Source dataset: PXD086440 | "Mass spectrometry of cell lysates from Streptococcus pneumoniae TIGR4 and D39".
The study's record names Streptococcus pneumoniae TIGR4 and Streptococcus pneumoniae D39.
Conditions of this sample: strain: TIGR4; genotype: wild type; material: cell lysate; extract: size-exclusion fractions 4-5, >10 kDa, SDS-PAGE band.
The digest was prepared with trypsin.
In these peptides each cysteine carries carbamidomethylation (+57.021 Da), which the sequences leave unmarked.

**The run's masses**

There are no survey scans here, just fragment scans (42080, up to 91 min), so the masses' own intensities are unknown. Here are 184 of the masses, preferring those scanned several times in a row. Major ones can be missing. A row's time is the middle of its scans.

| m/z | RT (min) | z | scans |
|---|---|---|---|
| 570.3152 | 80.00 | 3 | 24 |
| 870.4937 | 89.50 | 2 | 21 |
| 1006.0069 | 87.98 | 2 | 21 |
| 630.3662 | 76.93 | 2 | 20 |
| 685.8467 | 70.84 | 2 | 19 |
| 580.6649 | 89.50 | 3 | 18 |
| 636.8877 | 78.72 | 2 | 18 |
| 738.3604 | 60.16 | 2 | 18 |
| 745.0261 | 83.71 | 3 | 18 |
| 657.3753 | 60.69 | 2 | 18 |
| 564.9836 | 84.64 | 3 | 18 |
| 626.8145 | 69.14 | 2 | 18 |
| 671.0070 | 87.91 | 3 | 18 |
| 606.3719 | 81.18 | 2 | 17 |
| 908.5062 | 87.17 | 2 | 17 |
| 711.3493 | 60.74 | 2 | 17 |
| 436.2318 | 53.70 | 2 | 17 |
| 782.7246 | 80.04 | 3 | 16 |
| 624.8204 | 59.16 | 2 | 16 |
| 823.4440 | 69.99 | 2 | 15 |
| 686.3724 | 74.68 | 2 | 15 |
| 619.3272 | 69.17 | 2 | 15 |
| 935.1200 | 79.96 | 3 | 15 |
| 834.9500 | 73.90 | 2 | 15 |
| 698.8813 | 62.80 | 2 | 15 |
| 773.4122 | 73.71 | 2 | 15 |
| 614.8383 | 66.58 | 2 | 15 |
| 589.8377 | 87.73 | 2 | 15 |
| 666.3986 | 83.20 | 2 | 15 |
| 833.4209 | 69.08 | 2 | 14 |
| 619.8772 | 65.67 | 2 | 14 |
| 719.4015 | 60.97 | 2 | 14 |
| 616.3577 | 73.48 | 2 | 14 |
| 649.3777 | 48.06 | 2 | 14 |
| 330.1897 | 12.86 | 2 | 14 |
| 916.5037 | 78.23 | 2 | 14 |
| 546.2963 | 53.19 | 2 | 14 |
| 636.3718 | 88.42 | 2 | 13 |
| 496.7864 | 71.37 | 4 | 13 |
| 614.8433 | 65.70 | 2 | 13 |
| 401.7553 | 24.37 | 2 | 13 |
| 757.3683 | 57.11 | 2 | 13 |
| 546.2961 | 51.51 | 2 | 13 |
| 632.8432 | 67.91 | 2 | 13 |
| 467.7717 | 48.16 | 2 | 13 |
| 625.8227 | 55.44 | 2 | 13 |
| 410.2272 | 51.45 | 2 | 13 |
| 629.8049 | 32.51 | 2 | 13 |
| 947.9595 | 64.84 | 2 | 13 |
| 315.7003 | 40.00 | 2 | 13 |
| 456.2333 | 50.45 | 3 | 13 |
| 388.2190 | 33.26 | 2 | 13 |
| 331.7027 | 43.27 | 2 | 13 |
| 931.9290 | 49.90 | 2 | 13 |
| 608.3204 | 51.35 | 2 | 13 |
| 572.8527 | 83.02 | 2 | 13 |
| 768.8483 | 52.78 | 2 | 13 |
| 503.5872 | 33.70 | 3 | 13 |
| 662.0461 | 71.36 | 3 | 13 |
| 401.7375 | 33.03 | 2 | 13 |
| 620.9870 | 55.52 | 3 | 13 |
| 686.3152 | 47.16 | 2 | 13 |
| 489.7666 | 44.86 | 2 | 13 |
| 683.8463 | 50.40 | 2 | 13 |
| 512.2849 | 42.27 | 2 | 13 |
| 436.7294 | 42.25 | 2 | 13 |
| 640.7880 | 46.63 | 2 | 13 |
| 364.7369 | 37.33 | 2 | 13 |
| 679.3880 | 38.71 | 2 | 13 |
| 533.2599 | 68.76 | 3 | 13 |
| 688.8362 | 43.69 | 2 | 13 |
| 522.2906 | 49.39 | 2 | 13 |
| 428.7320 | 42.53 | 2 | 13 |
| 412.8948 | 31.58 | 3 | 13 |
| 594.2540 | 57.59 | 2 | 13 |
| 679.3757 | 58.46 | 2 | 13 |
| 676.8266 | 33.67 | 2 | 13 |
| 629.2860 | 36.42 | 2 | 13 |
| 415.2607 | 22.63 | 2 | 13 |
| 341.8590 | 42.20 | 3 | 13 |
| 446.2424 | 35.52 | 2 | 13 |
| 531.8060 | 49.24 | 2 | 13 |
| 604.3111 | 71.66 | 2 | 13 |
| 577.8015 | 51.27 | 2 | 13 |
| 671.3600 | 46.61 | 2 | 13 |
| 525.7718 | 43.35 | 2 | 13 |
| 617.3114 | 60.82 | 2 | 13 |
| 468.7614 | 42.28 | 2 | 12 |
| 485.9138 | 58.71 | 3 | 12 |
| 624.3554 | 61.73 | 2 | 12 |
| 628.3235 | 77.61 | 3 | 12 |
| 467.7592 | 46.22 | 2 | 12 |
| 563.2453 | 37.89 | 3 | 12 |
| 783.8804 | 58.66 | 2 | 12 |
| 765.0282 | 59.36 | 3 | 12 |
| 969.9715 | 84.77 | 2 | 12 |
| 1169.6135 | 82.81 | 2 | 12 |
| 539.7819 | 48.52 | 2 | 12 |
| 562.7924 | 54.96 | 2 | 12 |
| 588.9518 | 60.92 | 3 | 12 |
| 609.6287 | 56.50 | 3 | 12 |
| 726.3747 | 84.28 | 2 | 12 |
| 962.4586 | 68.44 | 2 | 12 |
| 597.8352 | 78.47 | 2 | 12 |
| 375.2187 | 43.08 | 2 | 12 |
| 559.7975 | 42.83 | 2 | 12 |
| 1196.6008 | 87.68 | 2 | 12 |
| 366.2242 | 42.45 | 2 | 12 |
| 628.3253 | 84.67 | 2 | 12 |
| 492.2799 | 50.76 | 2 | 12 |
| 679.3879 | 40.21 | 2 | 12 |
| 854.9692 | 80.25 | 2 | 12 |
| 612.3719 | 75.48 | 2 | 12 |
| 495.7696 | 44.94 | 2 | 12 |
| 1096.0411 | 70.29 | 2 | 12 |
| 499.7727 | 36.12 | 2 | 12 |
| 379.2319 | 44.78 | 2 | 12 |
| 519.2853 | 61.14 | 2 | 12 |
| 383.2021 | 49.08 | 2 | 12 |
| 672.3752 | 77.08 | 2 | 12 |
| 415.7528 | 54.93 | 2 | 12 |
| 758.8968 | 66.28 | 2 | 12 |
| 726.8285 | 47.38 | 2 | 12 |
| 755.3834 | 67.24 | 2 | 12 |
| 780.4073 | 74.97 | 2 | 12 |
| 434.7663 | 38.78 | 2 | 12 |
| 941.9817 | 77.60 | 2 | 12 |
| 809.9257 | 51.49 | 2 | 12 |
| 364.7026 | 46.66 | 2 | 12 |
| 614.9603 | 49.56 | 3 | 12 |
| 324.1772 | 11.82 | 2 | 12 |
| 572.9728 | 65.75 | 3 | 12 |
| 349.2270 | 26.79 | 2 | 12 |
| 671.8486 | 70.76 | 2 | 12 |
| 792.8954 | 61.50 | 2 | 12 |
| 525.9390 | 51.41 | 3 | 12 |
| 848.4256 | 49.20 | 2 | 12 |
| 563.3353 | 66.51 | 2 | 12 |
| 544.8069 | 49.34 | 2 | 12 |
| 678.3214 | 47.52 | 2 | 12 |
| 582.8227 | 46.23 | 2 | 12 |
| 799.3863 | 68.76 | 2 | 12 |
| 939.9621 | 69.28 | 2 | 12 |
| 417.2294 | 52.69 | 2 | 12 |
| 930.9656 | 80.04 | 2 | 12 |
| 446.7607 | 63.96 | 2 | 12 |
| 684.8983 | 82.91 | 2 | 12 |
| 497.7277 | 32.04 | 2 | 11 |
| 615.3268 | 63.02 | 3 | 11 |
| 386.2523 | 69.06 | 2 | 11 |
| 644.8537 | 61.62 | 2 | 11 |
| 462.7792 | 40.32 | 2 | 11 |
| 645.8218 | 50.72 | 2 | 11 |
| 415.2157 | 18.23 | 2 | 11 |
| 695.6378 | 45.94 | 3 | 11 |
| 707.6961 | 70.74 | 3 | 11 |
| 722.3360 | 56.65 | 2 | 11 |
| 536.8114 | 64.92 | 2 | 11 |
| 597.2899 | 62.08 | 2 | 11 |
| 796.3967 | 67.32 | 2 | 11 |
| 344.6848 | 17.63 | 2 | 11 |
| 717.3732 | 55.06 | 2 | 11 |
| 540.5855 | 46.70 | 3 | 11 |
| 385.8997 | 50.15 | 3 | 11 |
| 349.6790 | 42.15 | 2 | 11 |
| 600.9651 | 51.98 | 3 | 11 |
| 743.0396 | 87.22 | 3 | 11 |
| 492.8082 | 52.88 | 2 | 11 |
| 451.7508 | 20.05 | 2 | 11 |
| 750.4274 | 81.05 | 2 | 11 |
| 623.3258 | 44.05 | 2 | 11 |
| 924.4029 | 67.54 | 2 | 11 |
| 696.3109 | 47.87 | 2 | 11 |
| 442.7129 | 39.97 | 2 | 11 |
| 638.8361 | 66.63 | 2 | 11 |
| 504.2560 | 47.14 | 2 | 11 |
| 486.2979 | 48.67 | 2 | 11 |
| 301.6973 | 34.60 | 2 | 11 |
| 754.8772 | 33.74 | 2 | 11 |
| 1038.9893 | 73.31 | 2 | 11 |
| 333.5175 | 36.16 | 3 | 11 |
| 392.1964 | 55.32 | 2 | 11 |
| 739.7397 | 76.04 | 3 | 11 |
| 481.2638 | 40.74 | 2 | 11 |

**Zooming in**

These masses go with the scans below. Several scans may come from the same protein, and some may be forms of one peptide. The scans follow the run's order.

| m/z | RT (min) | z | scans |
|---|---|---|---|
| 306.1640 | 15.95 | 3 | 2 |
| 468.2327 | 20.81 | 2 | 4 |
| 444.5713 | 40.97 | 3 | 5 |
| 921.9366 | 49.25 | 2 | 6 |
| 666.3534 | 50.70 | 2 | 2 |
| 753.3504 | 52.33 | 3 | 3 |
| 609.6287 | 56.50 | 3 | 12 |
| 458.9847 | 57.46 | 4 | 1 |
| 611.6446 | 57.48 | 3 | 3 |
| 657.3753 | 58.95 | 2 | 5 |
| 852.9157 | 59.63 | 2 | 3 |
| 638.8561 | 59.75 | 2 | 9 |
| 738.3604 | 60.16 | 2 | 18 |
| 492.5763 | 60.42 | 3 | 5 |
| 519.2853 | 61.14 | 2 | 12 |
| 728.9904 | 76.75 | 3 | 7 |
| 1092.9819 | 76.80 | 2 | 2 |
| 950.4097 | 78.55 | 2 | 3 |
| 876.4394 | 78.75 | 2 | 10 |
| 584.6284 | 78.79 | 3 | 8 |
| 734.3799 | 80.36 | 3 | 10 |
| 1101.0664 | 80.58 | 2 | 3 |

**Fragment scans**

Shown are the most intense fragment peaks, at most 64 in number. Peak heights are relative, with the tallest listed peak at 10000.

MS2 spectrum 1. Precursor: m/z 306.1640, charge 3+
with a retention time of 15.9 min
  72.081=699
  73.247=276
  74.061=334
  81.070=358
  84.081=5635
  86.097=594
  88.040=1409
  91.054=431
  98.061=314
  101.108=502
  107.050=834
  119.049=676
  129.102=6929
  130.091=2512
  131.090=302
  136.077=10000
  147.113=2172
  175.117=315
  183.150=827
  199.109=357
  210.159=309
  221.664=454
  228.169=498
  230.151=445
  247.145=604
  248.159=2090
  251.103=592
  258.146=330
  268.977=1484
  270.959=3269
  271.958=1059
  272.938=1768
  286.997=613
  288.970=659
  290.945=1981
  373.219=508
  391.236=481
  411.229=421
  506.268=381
Top candidate: KVYDYTK
Confidence: high, 99%
Source protein: Enolase (eno, Q04KG2)
Marked peaks: [(72.081, "immonium V"), (74.061, "y1^2"), (84.081, "immonium K-NH3"), (88.040, "immonium D"), (101.108, "a1"), (129.102, "y1-H2O"), (136.077, "immonium Y"), (147.113, "y1"), (210.159, "b2-H2O"), (228.169, "b2"), (230.151, "y2-H2O"), (248.159, "y2"), (373.219, "b3-H2O"), (391.236, "b3"), (411.229, "y3"), (506.268, "b4")]

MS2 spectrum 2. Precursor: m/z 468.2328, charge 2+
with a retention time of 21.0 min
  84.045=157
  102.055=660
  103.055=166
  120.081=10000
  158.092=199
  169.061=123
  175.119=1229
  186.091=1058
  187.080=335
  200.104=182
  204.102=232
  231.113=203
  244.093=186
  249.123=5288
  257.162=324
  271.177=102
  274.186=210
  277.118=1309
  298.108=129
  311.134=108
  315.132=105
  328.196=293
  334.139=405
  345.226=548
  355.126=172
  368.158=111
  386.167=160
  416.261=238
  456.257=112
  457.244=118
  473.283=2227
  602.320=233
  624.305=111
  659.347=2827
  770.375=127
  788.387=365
Top candidate: FEGEGAAVR
Confidence: high, 99%
Source protein: Enolase (eno, Q04KG2)
Marked peaks: [(84.045, "immonium E-H2O"), (102.055, "immonium E"), (120.081, "immonium F"), (158.092, "y1-NH3"), (175.119, "y1"), (200.104, "internal GAA"), (244.093, "internal GEG"), (249.123, "a2"), (257.162, "y2-NH3"), (274.186, "y2"), (277.118, "b2"), (315.132, "internal GEGA"), (328.196, "y3-NH3"), (334.139, "b3"), (345.226, "y3"), (416.261, "y4"), (456.257, "y5-NH3"), (473.283, "y5"), (602.320, "y6"), (659.347, "y7"), (770.375, "y8-H2O"), (788.387, "y8")]

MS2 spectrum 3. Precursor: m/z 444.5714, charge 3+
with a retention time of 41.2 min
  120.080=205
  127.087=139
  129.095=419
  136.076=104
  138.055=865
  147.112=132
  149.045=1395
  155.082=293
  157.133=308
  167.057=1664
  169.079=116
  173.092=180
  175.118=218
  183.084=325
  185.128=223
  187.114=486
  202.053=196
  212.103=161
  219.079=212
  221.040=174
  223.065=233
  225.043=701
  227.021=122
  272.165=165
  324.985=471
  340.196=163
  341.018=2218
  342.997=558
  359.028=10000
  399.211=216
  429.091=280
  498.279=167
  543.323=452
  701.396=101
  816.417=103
Top candidate: AM[Oxidation]IALDGTPNKGK
Confidence: fairly high, 90%
Source protein: Enolase (eno, Q04KG2)
Marked peaks: [(147.112, "y1"), (155.082, "b2-CH4SO"), (219.079, "b2"), (272.165, "y5^2"), (543.323, "y5"), (701.396, "y7"), (816.417, "y8")]

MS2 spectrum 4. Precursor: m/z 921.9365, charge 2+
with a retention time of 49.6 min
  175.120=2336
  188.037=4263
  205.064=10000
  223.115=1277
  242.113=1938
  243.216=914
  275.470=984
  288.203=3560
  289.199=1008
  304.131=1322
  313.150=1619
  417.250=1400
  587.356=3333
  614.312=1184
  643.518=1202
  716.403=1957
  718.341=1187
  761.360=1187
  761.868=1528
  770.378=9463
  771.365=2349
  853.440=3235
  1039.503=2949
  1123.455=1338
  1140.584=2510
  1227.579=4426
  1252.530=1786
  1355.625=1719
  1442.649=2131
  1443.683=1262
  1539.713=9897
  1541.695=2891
Top candidate: GM[Oxidation]VPSGASTGEHEAVELR
Confidence: high, 99%
Source protein: Enolase (eno, Q04KG2)
Marked peaks: [(175.120, "y1"), (205.064, "b2"), (242.113, "internal PSG"), (288.203, "y2"), (304.131, "b3"), (313.150, "internal PSGA"), (417.250, "y3"), (587.356, "y5"), (614.312, "y11^2"), (716.403, "y6"), (761.360, "y15-H2O^2"), (761.868, "y15-NH3^2"), (770.378, "y15^2"), (853.440, "y7"), (1039.503, "y9"), (1140.584, "y10"), (1227.579, "y11"), (1539.713, "y15")]

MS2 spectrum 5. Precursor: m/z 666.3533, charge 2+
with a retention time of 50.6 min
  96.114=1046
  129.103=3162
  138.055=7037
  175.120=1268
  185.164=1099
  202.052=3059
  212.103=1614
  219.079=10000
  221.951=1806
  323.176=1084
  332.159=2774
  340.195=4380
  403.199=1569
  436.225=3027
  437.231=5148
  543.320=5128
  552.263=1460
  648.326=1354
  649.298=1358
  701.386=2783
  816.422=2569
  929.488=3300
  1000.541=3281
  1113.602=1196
Same neutral mass as scan 3, at another charge, but 9 min later. Recurring here: scan 3's b2, y5, y7 and y8.
Top candidate: AM[Oxidation]IALDGTPNKGK
Confidence: high, 99%
Source protein: Enolase (eno, Q04KG2)
Marked peaks: [(129.103, "y1-H2O"), (212.103, "internal PN"), (219.079, "b2"), (332.159, "b3"), (340.195, "internal PNK"), (403.199, "b4"), (543.320, "y5"), (701.386, "y7"), (816.422, "y8"), (929.488, "y9"), (1000.541, "y10"), (1113.602, "y11")]

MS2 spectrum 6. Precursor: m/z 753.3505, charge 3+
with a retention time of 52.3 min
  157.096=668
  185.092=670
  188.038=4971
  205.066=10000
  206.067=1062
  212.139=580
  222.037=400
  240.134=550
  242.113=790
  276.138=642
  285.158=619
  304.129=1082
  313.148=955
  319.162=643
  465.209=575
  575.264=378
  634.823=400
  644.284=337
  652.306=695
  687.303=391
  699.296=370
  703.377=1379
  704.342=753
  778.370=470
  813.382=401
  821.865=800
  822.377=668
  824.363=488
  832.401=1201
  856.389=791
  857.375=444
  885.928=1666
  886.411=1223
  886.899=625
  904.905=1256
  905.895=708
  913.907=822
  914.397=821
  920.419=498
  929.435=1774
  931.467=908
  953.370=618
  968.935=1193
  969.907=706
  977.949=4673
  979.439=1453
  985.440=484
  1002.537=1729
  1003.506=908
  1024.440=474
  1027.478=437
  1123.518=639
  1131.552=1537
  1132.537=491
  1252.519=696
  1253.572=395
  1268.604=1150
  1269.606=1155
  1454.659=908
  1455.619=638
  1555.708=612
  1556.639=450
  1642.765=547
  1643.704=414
Against scan 4, the neutral mass is about 415.17 Da heavier. Shared peaks include that scan's b2 and b3. Shifted by that mass: scan 4's y2 to 703.377 (y6 here), y5 to 1002.537 (y9 here), y6 to 1131.552 (y10 here), y7 to 1268.604 (y11 here), y9 to 1454.659 (y13 here).
Top candidate: GM[Oxidation]VPSGASTGEHEAVELRDGDK
Confidence: high, 99%
Source protein: Enolase (eno, Q04KG2)
Marked peaks: [(157.096, "internal PS-CO"), (185.092, "internal PS"), (205.066, "b2"), (240.134, "b3-CH4SO"), (242.113, "internal PSG"), (276.138, "a3"), (304.129, "b3"), (313.148, "internal PSGA"), (319.162, "y3"), (634.823, "y11^2"), (652.306, "y19^3"), (703.377, "y6"), (778.370, "y14^2"), (813.382, "y15-NH3^2"), (832.401, "y7"), (885.928, "y17^2"), (920.419, "y18-H2O^2"), (929.435, "y18^2"), (931.467, "y8"), (968.935, "y19-H2O^2"), (977.949, "y19^2"), (1002.537, "y9"), (1027.478, "y20^2"), (1131.552, "y10"), (1268.604, "y11"), (1269.606, "y11 iso1"), (1454.659, "y13"), (1555.708, "y14"), (1642.765, "y15")]

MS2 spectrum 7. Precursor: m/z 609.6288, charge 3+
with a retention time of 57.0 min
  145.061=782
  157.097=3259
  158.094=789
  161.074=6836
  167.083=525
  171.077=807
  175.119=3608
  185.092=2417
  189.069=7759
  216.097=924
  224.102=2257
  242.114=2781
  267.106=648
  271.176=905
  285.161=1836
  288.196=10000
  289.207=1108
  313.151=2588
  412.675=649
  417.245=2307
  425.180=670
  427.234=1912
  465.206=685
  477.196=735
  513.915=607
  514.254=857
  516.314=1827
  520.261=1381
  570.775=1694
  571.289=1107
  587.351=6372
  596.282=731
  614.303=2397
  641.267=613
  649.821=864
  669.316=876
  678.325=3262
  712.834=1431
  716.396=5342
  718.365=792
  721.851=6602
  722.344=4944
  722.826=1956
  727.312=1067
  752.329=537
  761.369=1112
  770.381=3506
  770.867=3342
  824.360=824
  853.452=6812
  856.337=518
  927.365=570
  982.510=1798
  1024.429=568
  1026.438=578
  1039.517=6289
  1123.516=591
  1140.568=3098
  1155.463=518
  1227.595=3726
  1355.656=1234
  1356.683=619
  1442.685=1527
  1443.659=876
Relative to scan 4, the neutral mass is about 15.99 Da lighter. Shared peaks include that scan's y5, y6, y7, y9, y10, y11, y11^2 and y15^2. Moved by the same mass: that scan's b2 to 189.069.
Top candidate: GMVPSGASTGEHEAVELR
Confidence: high, 99%
Source protein: Enolase (eno, Q04KG2)
Marked peaks: [(145.061, "internal SG"), (157.097, "internal PS-CO"), (158.094, "y1-NH3"), (161.074, "a2"), (167.083, "internal PS-H2O"), (175.119, "y1"), (185.092, "internal PS"), (189.069, "b2"), (216.097, "internal SGA"), (224.102, "internal PSG-H2O"), (242.114, "internal PSG"), (271.176, "y2-NH3"), (313.151, "internal PSGA"), (417.245, "y3"), (425.180, "internal TGEH"), (427.234, "y7^2"), (513.915, "y15^3"), (514.254, "y15^3 iso1"), (516.314, "y4"), (520.261, "y9^2"), (587.351, "y5"), (614.303, "y11^2"), (649.821, "y12^2"), (678.325, "y13^2"), (712.834, "y14-H2O^2"), (716.396, "y6"), (721.851, "y14^2"), (761.369, "y15-H2O^2"), (770.381, "y15^2"), (853.452, "y7"), (1039.517, "y9"), (1140.568, "y10"), (1227.595, "y11"), (1355.656, "y13"), (1442.685, "y14")]

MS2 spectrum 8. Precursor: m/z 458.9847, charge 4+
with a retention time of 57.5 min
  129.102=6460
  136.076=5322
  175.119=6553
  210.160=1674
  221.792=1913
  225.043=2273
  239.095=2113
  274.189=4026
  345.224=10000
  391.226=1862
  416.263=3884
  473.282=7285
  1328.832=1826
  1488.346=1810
Relative to scan 2, this peptide measures about 897.46 Da heavier. Shared peaks include that scan's y1, y2, y3, y4 and y5.
Top candidate: KVYDYTKFEGEGAAVR
Confidence: fairly high, 90%
Source protein: Enolase (eno, Q04KG2)
Marked peaks: [(136.076, "immonium Y"), (175.119, "y1"), (210.160, "b2-H2O"), (274.189, "y2"), (345.224, "y3"), (391.226, "b3"), (416.263, "y4"), (473.282, "y5")]

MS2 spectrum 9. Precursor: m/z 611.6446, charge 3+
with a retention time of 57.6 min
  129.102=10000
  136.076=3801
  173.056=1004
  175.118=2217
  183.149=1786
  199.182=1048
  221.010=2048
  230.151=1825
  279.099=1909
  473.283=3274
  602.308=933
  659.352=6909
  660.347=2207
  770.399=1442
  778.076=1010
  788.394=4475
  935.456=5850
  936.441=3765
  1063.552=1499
Compared with scan 2, this peptide measures about 897.46 Da heavier. The peaks in common include that scan's y1, y5, y7 and y8.
Top candidate: KVYDYTKFEGEGAAVR
Confidence: fairly high, 90%
Source protein: Enolase (eno, Q04KG2)
Marked peaks: [(136.076, "immonium Y"), (175.118, "y1"), (230.151, "internal TK"), (279.099, "internal YD"), (473.283, "y5"), (659.352, "y7"), (788.394, "y8"), (935.456, "y9"), (1063.552, "y10")]

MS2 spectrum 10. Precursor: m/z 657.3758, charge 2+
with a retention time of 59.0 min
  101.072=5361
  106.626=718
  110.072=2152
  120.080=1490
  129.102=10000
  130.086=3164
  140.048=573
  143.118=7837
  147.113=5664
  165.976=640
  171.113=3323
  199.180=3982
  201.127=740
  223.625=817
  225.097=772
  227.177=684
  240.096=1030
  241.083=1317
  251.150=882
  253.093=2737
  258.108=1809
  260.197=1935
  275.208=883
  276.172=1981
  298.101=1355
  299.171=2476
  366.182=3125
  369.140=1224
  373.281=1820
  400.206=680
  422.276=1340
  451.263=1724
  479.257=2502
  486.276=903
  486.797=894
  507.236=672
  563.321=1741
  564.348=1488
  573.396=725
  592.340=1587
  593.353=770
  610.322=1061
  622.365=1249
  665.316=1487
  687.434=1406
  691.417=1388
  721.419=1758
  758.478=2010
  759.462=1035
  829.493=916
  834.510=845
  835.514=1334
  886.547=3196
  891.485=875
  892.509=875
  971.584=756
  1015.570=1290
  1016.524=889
Top candidate: GIQEGAANSILIK
Confidence: high, 99%
Source protein: Enolase (eno, Q04KG2)
Marked peaks: [(101.072, "immonium Q"), (129.102, "y1-H2O"), (130.086, "y1-NH3"), (143.118, "a2"), (147.113, "y1"), (171.113, "b2"), (240.096, "internal EGA-H2O"), (258.108, "internal EGA"), (260.197, "y2"), (299.171, "b3"), (373.281, "y3"), (563.321, "y11-H2O^2"), (573.396, "y5"), (687.434, "y6"), (758.478, "y7"), (1015.570, "y10")]

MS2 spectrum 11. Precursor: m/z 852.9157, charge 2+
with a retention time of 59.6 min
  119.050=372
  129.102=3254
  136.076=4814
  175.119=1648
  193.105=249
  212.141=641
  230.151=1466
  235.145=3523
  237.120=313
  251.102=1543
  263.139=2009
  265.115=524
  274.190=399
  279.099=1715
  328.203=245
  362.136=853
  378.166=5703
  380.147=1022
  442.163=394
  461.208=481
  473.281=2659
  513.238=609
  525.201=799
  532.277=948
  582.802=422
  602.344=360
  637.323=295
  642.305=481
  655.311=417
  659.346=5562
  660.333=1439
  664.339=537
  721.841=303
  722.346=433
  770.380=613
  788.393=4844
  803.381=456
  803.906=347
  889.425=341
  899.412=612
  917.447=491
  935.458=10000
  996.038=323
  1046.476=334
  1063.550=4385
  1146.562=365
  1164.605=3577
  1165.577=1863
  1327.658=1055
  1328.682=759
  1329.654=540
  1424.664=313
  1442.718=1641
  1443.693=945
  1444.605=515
Compared with scan 8, this peptide measures about 128.09 Da lighter. The peaks in common include scan 8's y1, y2 and y5. Moved by the same mass: that scan's b3 to 263.139 (b2 here).
Top candidate: VYDYTKFEGEGAAVR
Confidence: high, 99%
Source protein: Enolase (eno, Q04KG2)
Marked peaks: [(136.076, "immonium Y"), (175.119, "y1"), (212.141, "internal TK-H2O"), (230.151, "internal TK"), (235.145, "a2"), (251.102, "internal YD-CO"), (263.139, "b2"), (274.190, "y2"), (279.099, "internal YD"), (328.203, "y3-NH3"), (362.136, "internal DYT-H2O"), (378.166, "b3"), (380.147, "internal DYT"), (442.163, "internal YDY"), (473.281, "y5"), (532.277, "y10^2"), (582.802, "y11^2"), (659.346, "y7"), (664.339, "y12^2"), (721.841, "y13^2"), (722.346, "y13^2 iso1"), (770.380, "b6"), (788.393, "y8"), (803.381, "y14^2"), (899.412, "b7-H2O"), (917.447, "b7"), (935.458, "y9"), (1046.476, "b8"), (1063.550, "y10"), (1164.605, "y11"), (1327.658, "y12"), (1424.664, "y13-H2O"), (1442.718, "y13")]

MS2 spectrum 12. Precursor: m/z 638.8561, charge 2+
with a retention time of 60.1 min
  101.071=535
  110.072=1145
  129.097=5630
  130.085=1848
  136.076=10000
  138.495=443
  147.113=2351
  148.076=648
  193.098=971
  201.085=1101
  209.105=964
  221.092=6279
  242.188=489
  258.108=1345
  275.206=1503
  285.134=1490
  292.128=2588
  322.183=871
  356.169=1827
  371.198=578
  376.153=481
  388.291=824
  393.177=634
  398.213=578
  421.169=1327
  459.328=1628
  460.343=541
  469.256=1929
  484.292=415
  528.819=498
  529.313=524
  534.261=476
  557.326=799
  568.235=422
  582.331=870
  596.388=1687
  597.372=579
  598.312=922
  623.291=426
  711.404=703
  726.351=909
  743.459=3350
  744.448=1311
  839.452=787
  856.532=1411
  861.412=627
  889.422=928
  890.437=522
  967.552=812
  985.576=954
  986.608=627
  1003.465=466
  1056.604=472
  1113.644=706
Top candidate: YGAEIFHALKK
Confidence: high, 99%
Source protein: Enolase (eno, Q04KG2)
Marked peaks: [(110.072, "immonium H"), (130.085, "y1-NH3"), (136.076, "immonium Y"), (147.113, "y1"), (193.098, "a2"), (201.085, "internal AE"), (209.105, "internal HA"), (221.092, "b2"), (242.188, "internal LK"), (258.108, "internal GAE"), (275.206, "y2"), (285.134, "internal FH"), (292.128, "b3"), (356.169, "internal FHA"), (388.291, "y3"), (393.177, "a4"), (421.169, "b4"), (459.328, "y4"), (469.256, "internal IFHA"), (484.292, "y8-H2O^2"), (528.819, "y9^2"), (534.261, "b5"), (557.326, "y10^2"), (596.388, "y5"), (743.459, "y6"), (856.532, "y7"), (889.422, "b8"), (985.576, "y8"), (1056.604, "y9"), (1113.644, "y10")]

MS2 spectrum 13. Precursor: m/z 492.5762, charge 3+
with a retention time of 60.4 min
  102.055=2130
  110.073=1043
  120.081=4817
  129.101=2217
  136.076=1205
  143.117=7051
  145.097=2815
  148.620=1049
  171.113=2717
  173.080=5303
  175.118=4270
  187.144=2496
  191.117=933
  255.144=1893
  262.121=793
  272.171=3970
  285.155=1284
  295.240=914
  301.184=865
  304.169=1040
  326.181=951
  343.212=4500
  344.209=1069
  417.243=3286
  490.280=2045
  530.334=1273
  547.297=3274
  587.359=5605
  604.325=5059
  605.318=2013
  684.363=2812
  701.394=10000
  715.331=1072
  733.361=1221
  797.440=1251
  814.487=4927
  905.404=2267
Top candidate: GLETAVGDEGGFAPR
Confidence: high, 99%
Source protein: Enolase (eno, Q04KG2)
Marked peaks: [(102.055, "immonium E"), (120.081, "immonium F"), (143.117, "a2"), (171.113, "b2"), (175.118, "y1"), (255.144, "y2-NH3"), (272.171, "y2"), (326.181, "y3-NH3"), (343.212, "y3"), (490.280, "y4"), (547.297, "y5"), (604.325, "y6"), (733.361, "y7"), (905.404, "y9")]

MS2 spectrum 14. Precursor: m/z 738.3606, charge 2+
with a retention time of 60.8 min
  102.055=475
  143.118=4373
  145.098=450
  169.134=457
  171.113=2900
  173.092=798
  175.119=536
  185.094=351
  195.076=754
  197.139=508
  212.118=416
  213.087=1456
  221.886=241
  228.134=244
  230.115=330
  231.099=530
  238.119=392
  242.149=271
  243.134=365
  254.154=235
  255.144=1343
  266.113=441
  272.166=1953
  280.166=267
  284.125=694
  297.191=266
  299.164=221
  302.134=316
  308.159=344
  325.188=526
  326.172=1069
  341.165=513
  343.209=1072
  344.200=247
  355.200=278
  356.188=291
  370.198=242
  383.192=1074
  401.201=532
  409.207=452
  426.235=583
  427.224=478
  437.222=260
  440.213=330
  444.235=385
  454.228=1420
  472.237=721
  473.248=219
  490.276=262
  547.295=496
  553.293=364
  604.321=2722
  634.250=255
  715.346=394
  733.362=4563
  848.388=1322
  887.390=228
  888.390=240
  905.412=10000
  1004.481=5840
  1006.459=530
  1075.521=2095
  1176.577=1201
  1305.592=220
Same neutral mass as scan 13, in a different charge state and at about the same time. The peaks in common include that scan's b2, y1, y3, y4, y5, y6, y7 and y9.
Top candidate: GLETAVGDEGGFAPR
Confidence: high, 99%
Source protein: Enolase (eno, Q04KG2)
Marked peaks: [(102.055, "immonium E"), (143.118, "a2"), (145.098, "internal TA-CO"), (171.113, "b2"), (173.092, "internal TA"), (175.119, "y1"), (213.087, "internal ET-H2O"), (228.134, "internal AVG"), (231.099, "internal ET"), (243.134, "internal LE"), (255.144, "y2-NH3"), (284.125, "internal ETA-H2O"), (302.134, "internal ETA"), (343.209, "y3"), (383.192, "b4-H2O"), (401.201, "b4"), (454.228, "b5-H2O"), (472.237, "b5"), (473.248, "y4-NH3"), (490.276, "y4"), (547.295, "y5"), (553.293, "b6-H2O"), (604.321, "y6"), (715.346, "y7-H2O"), (733.362, "y7"), (848.388, "y8"), (887.390, "y9-H2O"), (888.390, "y9-NH3"), (905.412, "y9"), (1004.481, "y10"), (1075.521, "y11"), (1176.577, "y12"), (1305.592, "y13")]

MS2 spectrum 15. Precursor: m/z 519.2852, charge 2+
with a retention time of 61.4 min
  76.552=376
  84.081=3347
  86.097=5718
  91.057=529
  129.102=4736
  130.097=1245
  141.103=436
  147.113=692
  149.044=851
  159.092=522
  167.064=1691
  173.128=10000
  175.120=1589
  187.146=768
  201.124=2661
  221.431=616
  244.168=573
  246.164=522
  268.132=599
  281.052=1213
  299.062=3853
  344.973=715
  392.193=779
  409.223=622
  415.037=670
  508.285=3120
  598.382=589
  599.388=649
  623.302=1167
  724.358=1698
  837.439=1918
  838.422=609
Top candidate: SIITDVYAR
Confidence: high, 99%
Source protein: Enolase (eno, Q04KG2)
Marked peaks: [(86.097, "immonium L/I"), (173.128, "a2"), (175.120, "y1"), (201.124, "b2"), (392.193, "y3-NH3"), (409.223, "y3"), (508.285, "y4"), (724.358, "y6"), (837.439, "y7")]

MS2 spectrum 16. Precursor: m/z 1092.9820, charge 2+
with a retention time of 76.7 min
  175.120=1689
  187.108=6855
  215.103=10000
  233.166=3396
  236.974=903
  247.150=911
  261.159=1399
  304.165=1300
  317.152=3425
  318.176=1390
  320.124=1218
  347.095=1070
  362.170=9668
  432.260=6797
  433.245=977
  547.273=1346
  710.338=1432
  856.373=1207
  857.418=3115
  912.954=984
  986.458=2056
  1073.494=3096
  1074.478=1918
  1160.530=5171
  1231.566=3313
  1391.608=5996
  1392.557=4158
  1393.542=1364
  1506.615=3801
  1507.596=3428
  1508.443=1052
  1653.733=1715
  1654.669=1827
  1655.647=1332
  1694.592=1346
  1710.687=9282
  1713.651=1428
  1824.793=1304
Top candidate: DVFLGFDCASSEFYDKER
Confidence: low, 50%
Other possibilities: DVFIGFDCASSEFYDKER - low, 50%
These differ only by I and L, which have the same mass.
Source protein: Enolase (eno, Q04KG2)
Marked peaks (first sequence): [(175.120, "y1"), (187.108, "a2"), (215.103, "b2"), (233.166, "internal FL-CO"), (261.159, "internal FL"), (304.165, "y2"), (320.124, "internal GFD"), (362.170, "b3"), (432.260, "y3"), (547.273, "y4"), (710.338, "y5"), (857.418, "y6"), (986.458, "y7"), (1073.494, "y8"), (1160.530, "y9"), (1231.566, "y10"), (1391.608, "y11"), (1506.615, "y12"), (1710.687, "y14")]

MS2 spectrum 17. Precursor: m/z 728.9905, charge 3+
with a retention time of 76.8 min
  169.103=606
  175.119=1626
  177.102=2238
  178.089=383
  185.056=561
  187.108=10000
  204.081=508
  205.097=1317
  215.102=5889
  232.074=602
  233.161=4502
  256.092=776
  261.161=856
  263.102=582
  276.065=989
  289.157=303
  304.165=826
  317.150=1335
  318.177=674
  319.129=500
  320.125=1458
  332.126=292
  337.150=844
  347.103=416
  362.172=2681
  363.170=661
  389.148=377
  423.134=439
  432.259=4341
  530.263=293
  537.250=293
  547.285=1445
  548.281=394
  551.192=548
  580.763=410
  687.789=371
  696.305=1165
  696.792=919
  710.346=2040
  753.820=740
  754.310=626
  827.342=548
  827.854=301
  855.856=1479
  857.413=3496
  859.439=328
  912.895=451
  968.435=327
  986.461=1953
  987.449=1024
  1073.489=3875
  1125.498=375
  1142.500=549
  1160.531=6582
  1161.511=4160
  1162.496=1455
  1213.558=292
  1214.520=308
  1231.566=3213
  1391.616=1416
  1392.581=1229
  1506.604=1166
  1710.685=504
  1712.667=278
Top candidate: DVFLGFDCASSEFYDKER
Confidence: low, 50%
Other possibilities: DVFIGFDCASSEFYDKER - low, 50%
These differ only by I and L, which have the same mass.
Source protein: Enolase (eno, Q04KG2)
Marked peaks (first sequence): [(175.119, "y1"), (177.102, "internal GF-CO"), (187.108, "a2"), (204.081, "internal CA-CO"), (205.097, "internal GF"), (215.102, "b2"), (232.074, "internal CA"), (261.161, "internal FL"), (263.102, "internal FD"), (276.065, "internal DC"), (304.165, "y2"), (320.125, "internal GFD"), (347.103, "internal DCA"), (362.172, "b3"), (423.134, "internal FDC"), (432.259, "y3"), (530.263, "y4-NH3"), (537.250, "y8^2"), (547.285, "y4"), (580.763, "y9^2"), (687.789, "y11-NH3^2"), (696.305, "y11^2"), (710.346, "y5"), (753.820, "y12^2"), (827.342, "y13^2"), (855.856, "y14^2"), (857.413, "y6"), (968.435, "y7-H2O"), (986.461, "y7"), (1073.489, "y8"), (1142.500, "y9-H2O"), (1160.531, "y9"), (1213.558, "y10-H2O"), (1214.520, "y10-NH3"), (1231.566, "y10"), (1391.616, "y11"), (1506.604, "y12"), (1710.685, "y14")]

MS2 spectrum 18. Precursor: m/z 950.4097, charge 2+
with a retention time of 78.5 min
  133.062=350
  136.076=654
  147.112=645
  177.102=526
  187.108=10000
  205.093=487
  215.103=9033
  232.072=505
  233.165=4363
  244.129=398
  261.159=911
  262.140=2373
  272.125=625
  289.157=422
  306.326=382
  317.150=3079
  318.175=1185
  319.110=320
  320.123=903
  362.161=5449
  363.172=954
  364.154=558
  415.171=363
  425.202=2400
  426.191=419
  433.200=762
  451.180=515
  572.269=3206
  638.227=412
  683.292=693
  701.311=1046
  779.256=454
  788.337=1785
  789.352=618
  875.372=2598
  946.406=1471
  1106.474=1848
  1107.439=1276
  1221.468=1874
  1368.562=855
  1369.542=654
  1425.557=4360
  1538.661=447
Top candidate: DVFLGFDCASSEFYDK
Confidence: low, 50%
Other possibilities: DVFIGFDCASSEFYDK - low, 50%
These differ only by I and L, which have the same mass.
Source protein: Enolase (eno, Q04KG2)
Marked peaks (first sequence): [(136.076, "immonium Y"), (147.112, "y1"), (187.108, "a2"), (215.103, "b2"), (232.072, "internal CA"), (233.165, "internal FL-CO"), (244.129, "y2-H2O"), (261.159, "internal FL"), (262.140, "y2"), (320.123, "internal GFD"), (425.202, "y3"), (451.180, "internal SSEF"), (572.269, "y4"), (683.292, "y5-H2O"), (701.311, "y5"), (788.337, "y6"), (875.372, "y7"), (946.406, "y8"), (1221.468, "y10"), (1425.557, "y12"), (1538.661, "y13")]

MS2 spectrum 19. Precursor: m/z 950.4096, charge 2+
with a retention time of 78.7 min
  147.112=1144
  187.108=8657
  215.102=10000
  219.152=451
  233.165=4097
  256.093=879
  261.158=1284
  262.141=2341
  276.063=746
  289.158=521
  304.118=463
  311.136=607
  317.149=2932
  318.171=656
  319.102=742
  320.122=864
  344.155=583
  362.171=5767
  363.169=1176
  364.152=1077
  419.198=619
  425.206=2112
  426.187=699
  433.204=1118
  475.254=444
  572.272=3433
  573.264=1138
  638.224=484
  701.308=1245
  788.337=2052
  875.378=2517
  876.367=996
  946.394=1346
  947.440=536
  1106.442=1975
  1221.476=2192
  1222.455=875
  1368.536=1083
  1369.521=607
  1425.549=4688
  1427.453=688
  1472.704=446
Top candidate: DVFLGFDCASSEFYDK
Confidence: low, 50%
Other possibilities: DVFIGFDCASSEFYDK - low, 50%
These differ only by I and L, which have the same mass.
Source protein: Enolase (eno, Q04KG2)
Marked peaks (first sequence): [(147.112, "y1"), (187.108, "a2"), (215.102, "b2"), (233.165, "internal FL-CO"), (261.158, "internal FL"), (262.141, "y2"), (276.063, "internal DC"), (320.122, "internal GFD"), (344.155, "b3-H2O"), (362.171, "b3"), (364.152, "internal SEF"), (425.206, "y3"), (475.254, "b4"), (572.272, "y4"), (701.308, "y5"), (788.337, "y6"), (875.378, "y7"), (1106.442, "y9"), (1221.476, "y10"), (1368.536, "y11"), (1425.549, "y12")]

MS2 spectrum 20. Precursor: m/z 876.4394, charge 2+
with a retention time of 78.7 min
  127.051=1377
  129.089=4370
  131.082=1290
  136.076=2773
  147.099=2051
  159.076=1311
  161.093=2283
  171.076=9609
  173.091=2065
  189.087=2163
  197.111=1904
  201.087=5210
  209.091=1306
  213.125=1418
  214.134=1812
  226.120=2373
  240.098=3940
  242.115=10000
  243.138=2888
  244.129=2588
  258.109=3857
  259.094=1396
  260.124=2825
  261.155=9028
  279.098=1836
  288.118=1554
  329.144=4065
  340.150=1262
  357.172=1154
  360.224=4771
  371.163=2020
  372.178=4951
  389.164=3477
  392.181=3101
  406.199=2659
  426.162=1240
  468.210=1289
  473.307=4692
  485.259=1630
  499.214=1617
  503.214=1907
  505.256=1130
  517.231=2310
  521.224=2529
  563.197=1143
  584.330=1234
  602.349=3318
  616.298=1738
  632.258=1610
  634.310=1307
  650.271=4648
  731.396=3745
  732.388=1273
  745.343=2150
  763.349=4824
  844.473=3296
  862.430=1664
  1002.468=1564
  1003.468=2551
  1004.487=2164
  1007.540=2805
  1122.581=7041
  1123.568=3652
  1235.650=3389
Top candidate: TSAEQIDYLEELVNK
Confidence: high, 99%
Source protein: Enolase (eno, Q04KG2)
Marked peaks: [(131.082, "internal SA-CO"), (136.076, "immonium Y"), (159.076, "internal SA"), (161.093, "a2"), (171.076, "b2-H2O"), (173.091, "internal AE-CO"), (189.087, "b2"), (201.087, "internal AE"), (240.098, "internal EQ-H2O"), (242.115, "b3-H2O"), (244.129, "y2-NH3"), (258.109, "internal EQ"), (259.094, "internal EE"), (260.124, "b3"), (261.155, "y2"), (279.098, "internal DY"), (288.118, "internal SAE"), (329.144, "internal AEQ"), (360.224, "y3"), (372.178, "internal LEE"), (389.164, "b4"), (392.181, "internal IDY"), (406.199, "internal YLE"), (473.307, "y4"), (485.259, "internal LEEL"), (499.214, "b5-H2O"), (521.224, "internal DYLE"), (602.349, "y5"), (731.396, "y6"), (745.343, "b7"), (844.473, "y7"), (1003.468, "b9-H2O"), (1007.540, "y8"), (1235.650, "y10")]

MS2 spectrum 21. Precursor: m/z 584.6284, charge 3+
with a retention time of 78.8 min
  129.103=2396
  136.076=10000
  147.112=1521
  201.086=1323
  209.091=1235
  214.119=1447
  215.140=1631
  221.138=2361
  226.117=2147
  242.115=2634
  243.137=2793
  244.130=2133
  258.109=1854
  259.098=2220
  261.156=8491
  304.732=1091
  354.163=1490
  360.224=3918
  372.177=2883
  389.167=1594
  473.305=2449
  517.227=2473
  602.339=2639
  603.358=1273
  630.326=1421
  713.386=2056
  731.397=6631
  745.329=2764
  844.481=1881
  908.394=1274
Same neutral mass as scan 20, in a different charge state and at about the same time. Recurring here: scan 20's b4, b7, y2, y3, y4, y5, y6 and y7.
Top candidate: TSAEQIDYLEELVNK
Confidence: high, 99%
Source protein: Enolase (eno, Q04KG2)
Marked peaks: [(129.103, "y1-H2O"), (136.076, "immonium Y"), (147.112, "y1"), (201.086, "internal AE"), (214.119, "internal VN"), (242.115, "b3-H2O"), (244.130, "y2-NH3"), (258.109, "internal EQ"), (261.156, "y2"), (360.224, "y3"), (372.177, "internal LEE"), (389.167, "b4"), (473.305, "y4"), (517.227, "b5"), (602.339, "y5"), (713.386, "y6-H2O"), (731.397, "y6"), (745.329, "b7"), (844.481, "y7"), (908.394, "b8")]

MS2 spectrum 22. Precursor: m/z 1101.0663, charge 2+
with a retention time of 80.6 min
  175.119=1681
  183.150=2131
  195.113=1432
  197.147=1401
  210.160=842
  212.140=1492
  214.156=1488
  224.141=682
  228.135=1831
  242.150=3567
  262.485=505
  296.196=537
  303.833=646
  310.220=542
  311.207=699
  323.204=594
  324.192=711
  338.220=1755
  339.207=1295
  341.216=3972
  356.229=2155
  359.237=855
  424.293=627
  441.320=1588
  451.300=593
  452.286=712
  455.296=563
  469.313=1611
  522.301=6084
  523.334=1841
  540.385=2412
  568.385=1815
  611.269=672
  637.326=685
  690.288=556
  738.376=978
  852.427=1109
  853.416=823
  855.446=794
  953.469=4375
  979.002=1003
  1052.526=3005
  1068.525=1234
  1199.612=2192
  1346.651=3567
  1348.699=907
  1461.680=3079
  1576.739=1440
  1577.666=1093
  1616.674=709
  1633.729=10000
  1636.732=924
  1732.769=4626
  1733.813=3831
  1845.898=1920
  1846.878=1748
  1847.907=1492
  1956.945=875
Top candidate: KVQLVGDDFFVTNTDYLAR
Confidence: high, 99%
Source protein: Enolase (eno, Q04KG2)
Marked peaks: [(175.119, "y1"), (210.160, "b2-H2O"), (214.156, "internal QL-CO"), (228.135, "internal VQ"), (242.150, "internal QL"), (338.220, "b3-H2O"), (339.207, "b3-NH3"), (341.216, "internal VQL"), (356.229, "b3"), (359.237, "y3"), (441.320, "a4"), (451.300, "b4-H2O"), (452.286, "b4-NH3"), (469.313, "b4"), (522.301, "y4"), (540.385, "a5"), (568.385, "b5"), (637.326, "y5"), (738.376, "y6"), (852.427, "y7"), (855.446, "b8"), (953.469, "y8"), (1052.526, "y9"), (1199.612, "y10"), (1346.651, "y11"), (1461.680, "y12"), (1576.739, "y13"), (1633.729, "y14"), (1845.898, "y16"), (1956.945, "y17-NH3")]

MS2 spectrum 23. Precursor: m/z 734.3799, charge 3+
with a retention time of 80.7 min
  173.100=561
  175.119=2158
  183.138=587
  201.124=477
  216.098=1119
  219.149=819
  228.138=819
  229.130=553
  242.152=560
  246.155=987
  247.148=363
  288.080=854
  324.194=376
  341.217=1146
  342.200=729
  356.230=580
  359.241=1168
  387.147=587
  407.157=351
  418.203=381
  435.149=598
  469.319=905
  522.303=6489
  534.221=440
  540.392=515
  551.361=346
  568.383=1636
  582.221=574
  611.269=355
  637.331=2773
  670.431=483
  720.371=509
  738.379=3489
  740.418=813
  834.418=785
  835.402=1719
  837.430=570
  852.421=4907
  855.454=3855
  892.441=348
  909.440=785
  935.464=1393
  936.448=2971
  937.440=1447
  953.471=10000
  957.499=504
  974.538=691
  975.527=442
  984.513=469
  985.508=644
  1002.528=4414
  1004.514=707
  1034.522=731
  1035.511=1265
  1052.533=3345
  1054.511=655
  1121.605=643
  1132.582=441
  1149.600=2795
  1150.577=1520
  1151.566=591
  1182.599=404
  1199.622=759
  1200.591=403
The same neutral mass as scan 22, in a different charge state and at about the same time. The peaks in common include that scan's y1, y3, y4, y5, y6, y7, y8 and y9.
Top candidate: KVQLVGDDFFVTNTDYLAR
Confidence: high, 99%
Source protein: Enolase (eno, Q04KG2)
Marked peaks: [(175.119, "y1"), (201.124, "internal VT"), (216.098, "internal TN"), (229.130, "y2-NH3"), (242.152, "internal QL"), (246.155, "y2"), (341.217, "internal VQL"), (356.230, "b3"), (359.241, "y3"), (418.203, "y7-NH3^2"), (435.149, "internal GDDF"), (469.319, "b4"), (522.303, "y4"), (551.361, "b5-NH3"), (568.383, "b5"), (637.331, "y5"), (720.371, "y6-H2O"), (738.379, "y6"), (834.418, "y7-H2O"), (835.402, "y7-NH3"), (852.421, "y7"), (855.454, "b8"), (935.464, "y8-H2O"), (936.448, "y8-NH3"), (953.471, "y8"), (974.538, "a9"), (984.513, "b9-H2O"), (985.508, "b9-NH3"), (1002.528, "b9"), (1034.522, "y9-H2O"), (1035.511, "y9-NH3"), (1052.533, "y9"), (1121.605, "a10"), (1149.600, "b10")]

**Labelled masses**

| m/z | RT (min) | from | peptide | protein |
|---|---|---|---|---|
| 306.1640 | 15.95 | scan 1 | KVYDYTK | eno |
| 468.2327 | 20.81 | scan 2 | FEGEGAAVR | eno |
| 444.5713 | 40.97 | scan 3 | AM[Oxidation]IALDGTPNKGK | eno |
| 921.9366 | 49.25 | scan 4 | GM[Oxidation]VPSGASTGEHEAVELR | eno |
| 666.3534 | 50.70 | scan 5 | AM[Oxidation]IALDGTPNKGK | eno |
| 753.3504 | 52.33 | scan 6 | GM[Oxidation]VPSGASTGEHEAVELRDGDK | eno |
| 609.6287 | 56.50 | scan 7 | GMVPSGASTGEHEAVELR | eno |
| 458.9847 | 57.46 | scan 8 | KVYDYTKFEGEGAAVR | eno |
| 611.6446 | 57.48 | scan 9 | KVYDYTKFEGEGAAVR | eno |
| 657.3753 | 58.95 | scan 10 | GIQEGAANSILIK | eno |
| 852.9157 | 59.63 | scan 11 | VYDYTKFEGEGAAVR | eno |
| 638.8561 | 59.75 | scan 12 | YGAEIFHALKK | eno |
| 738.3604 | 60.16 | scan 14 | GLETAVGDEGGFAPR | eno |
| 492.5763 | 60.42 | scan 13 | GLETAVGDEGGFAPR | eno |
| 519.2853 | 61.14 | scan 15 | SIITDVYAR | eno |
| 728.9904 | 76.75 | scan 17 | DVFLGFDCASSEFYDKER (I or L uncertain) | eno |
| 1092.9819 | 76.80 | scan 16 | DVFLGFDCASSEFYDKER (I or L uncertain) | eno |
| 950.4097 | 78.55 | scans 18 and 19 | DVFLGFDCASSEFYDK (I or L uncertain) | eno |
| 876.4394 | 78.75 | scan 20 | TSAEQIDYLEELVNK | eno |
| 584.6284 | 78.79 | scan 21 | TSAEQIDYLEELVNK | eno |
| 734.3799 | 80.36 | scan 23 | KVQLVGDDFFVTNTDYLAR | eno |
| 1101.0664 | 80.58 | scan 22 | KVQLVGDDFFVTNTDYLAR | eno |

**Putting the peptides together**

- Scans 1, 2, 3, 4, 5, 6, 7, 8, 9, 10, 11, 12, 13, 14, 15, 16, 17, 18, 19, 20, 21, 22 and 23: 15 peptides of Enolase (eno, Q04KG2). These scans cover residues 2-10, 35-56, 93-105, 181-191, 197-211, 236-284 and 312-343 of its 434 residues.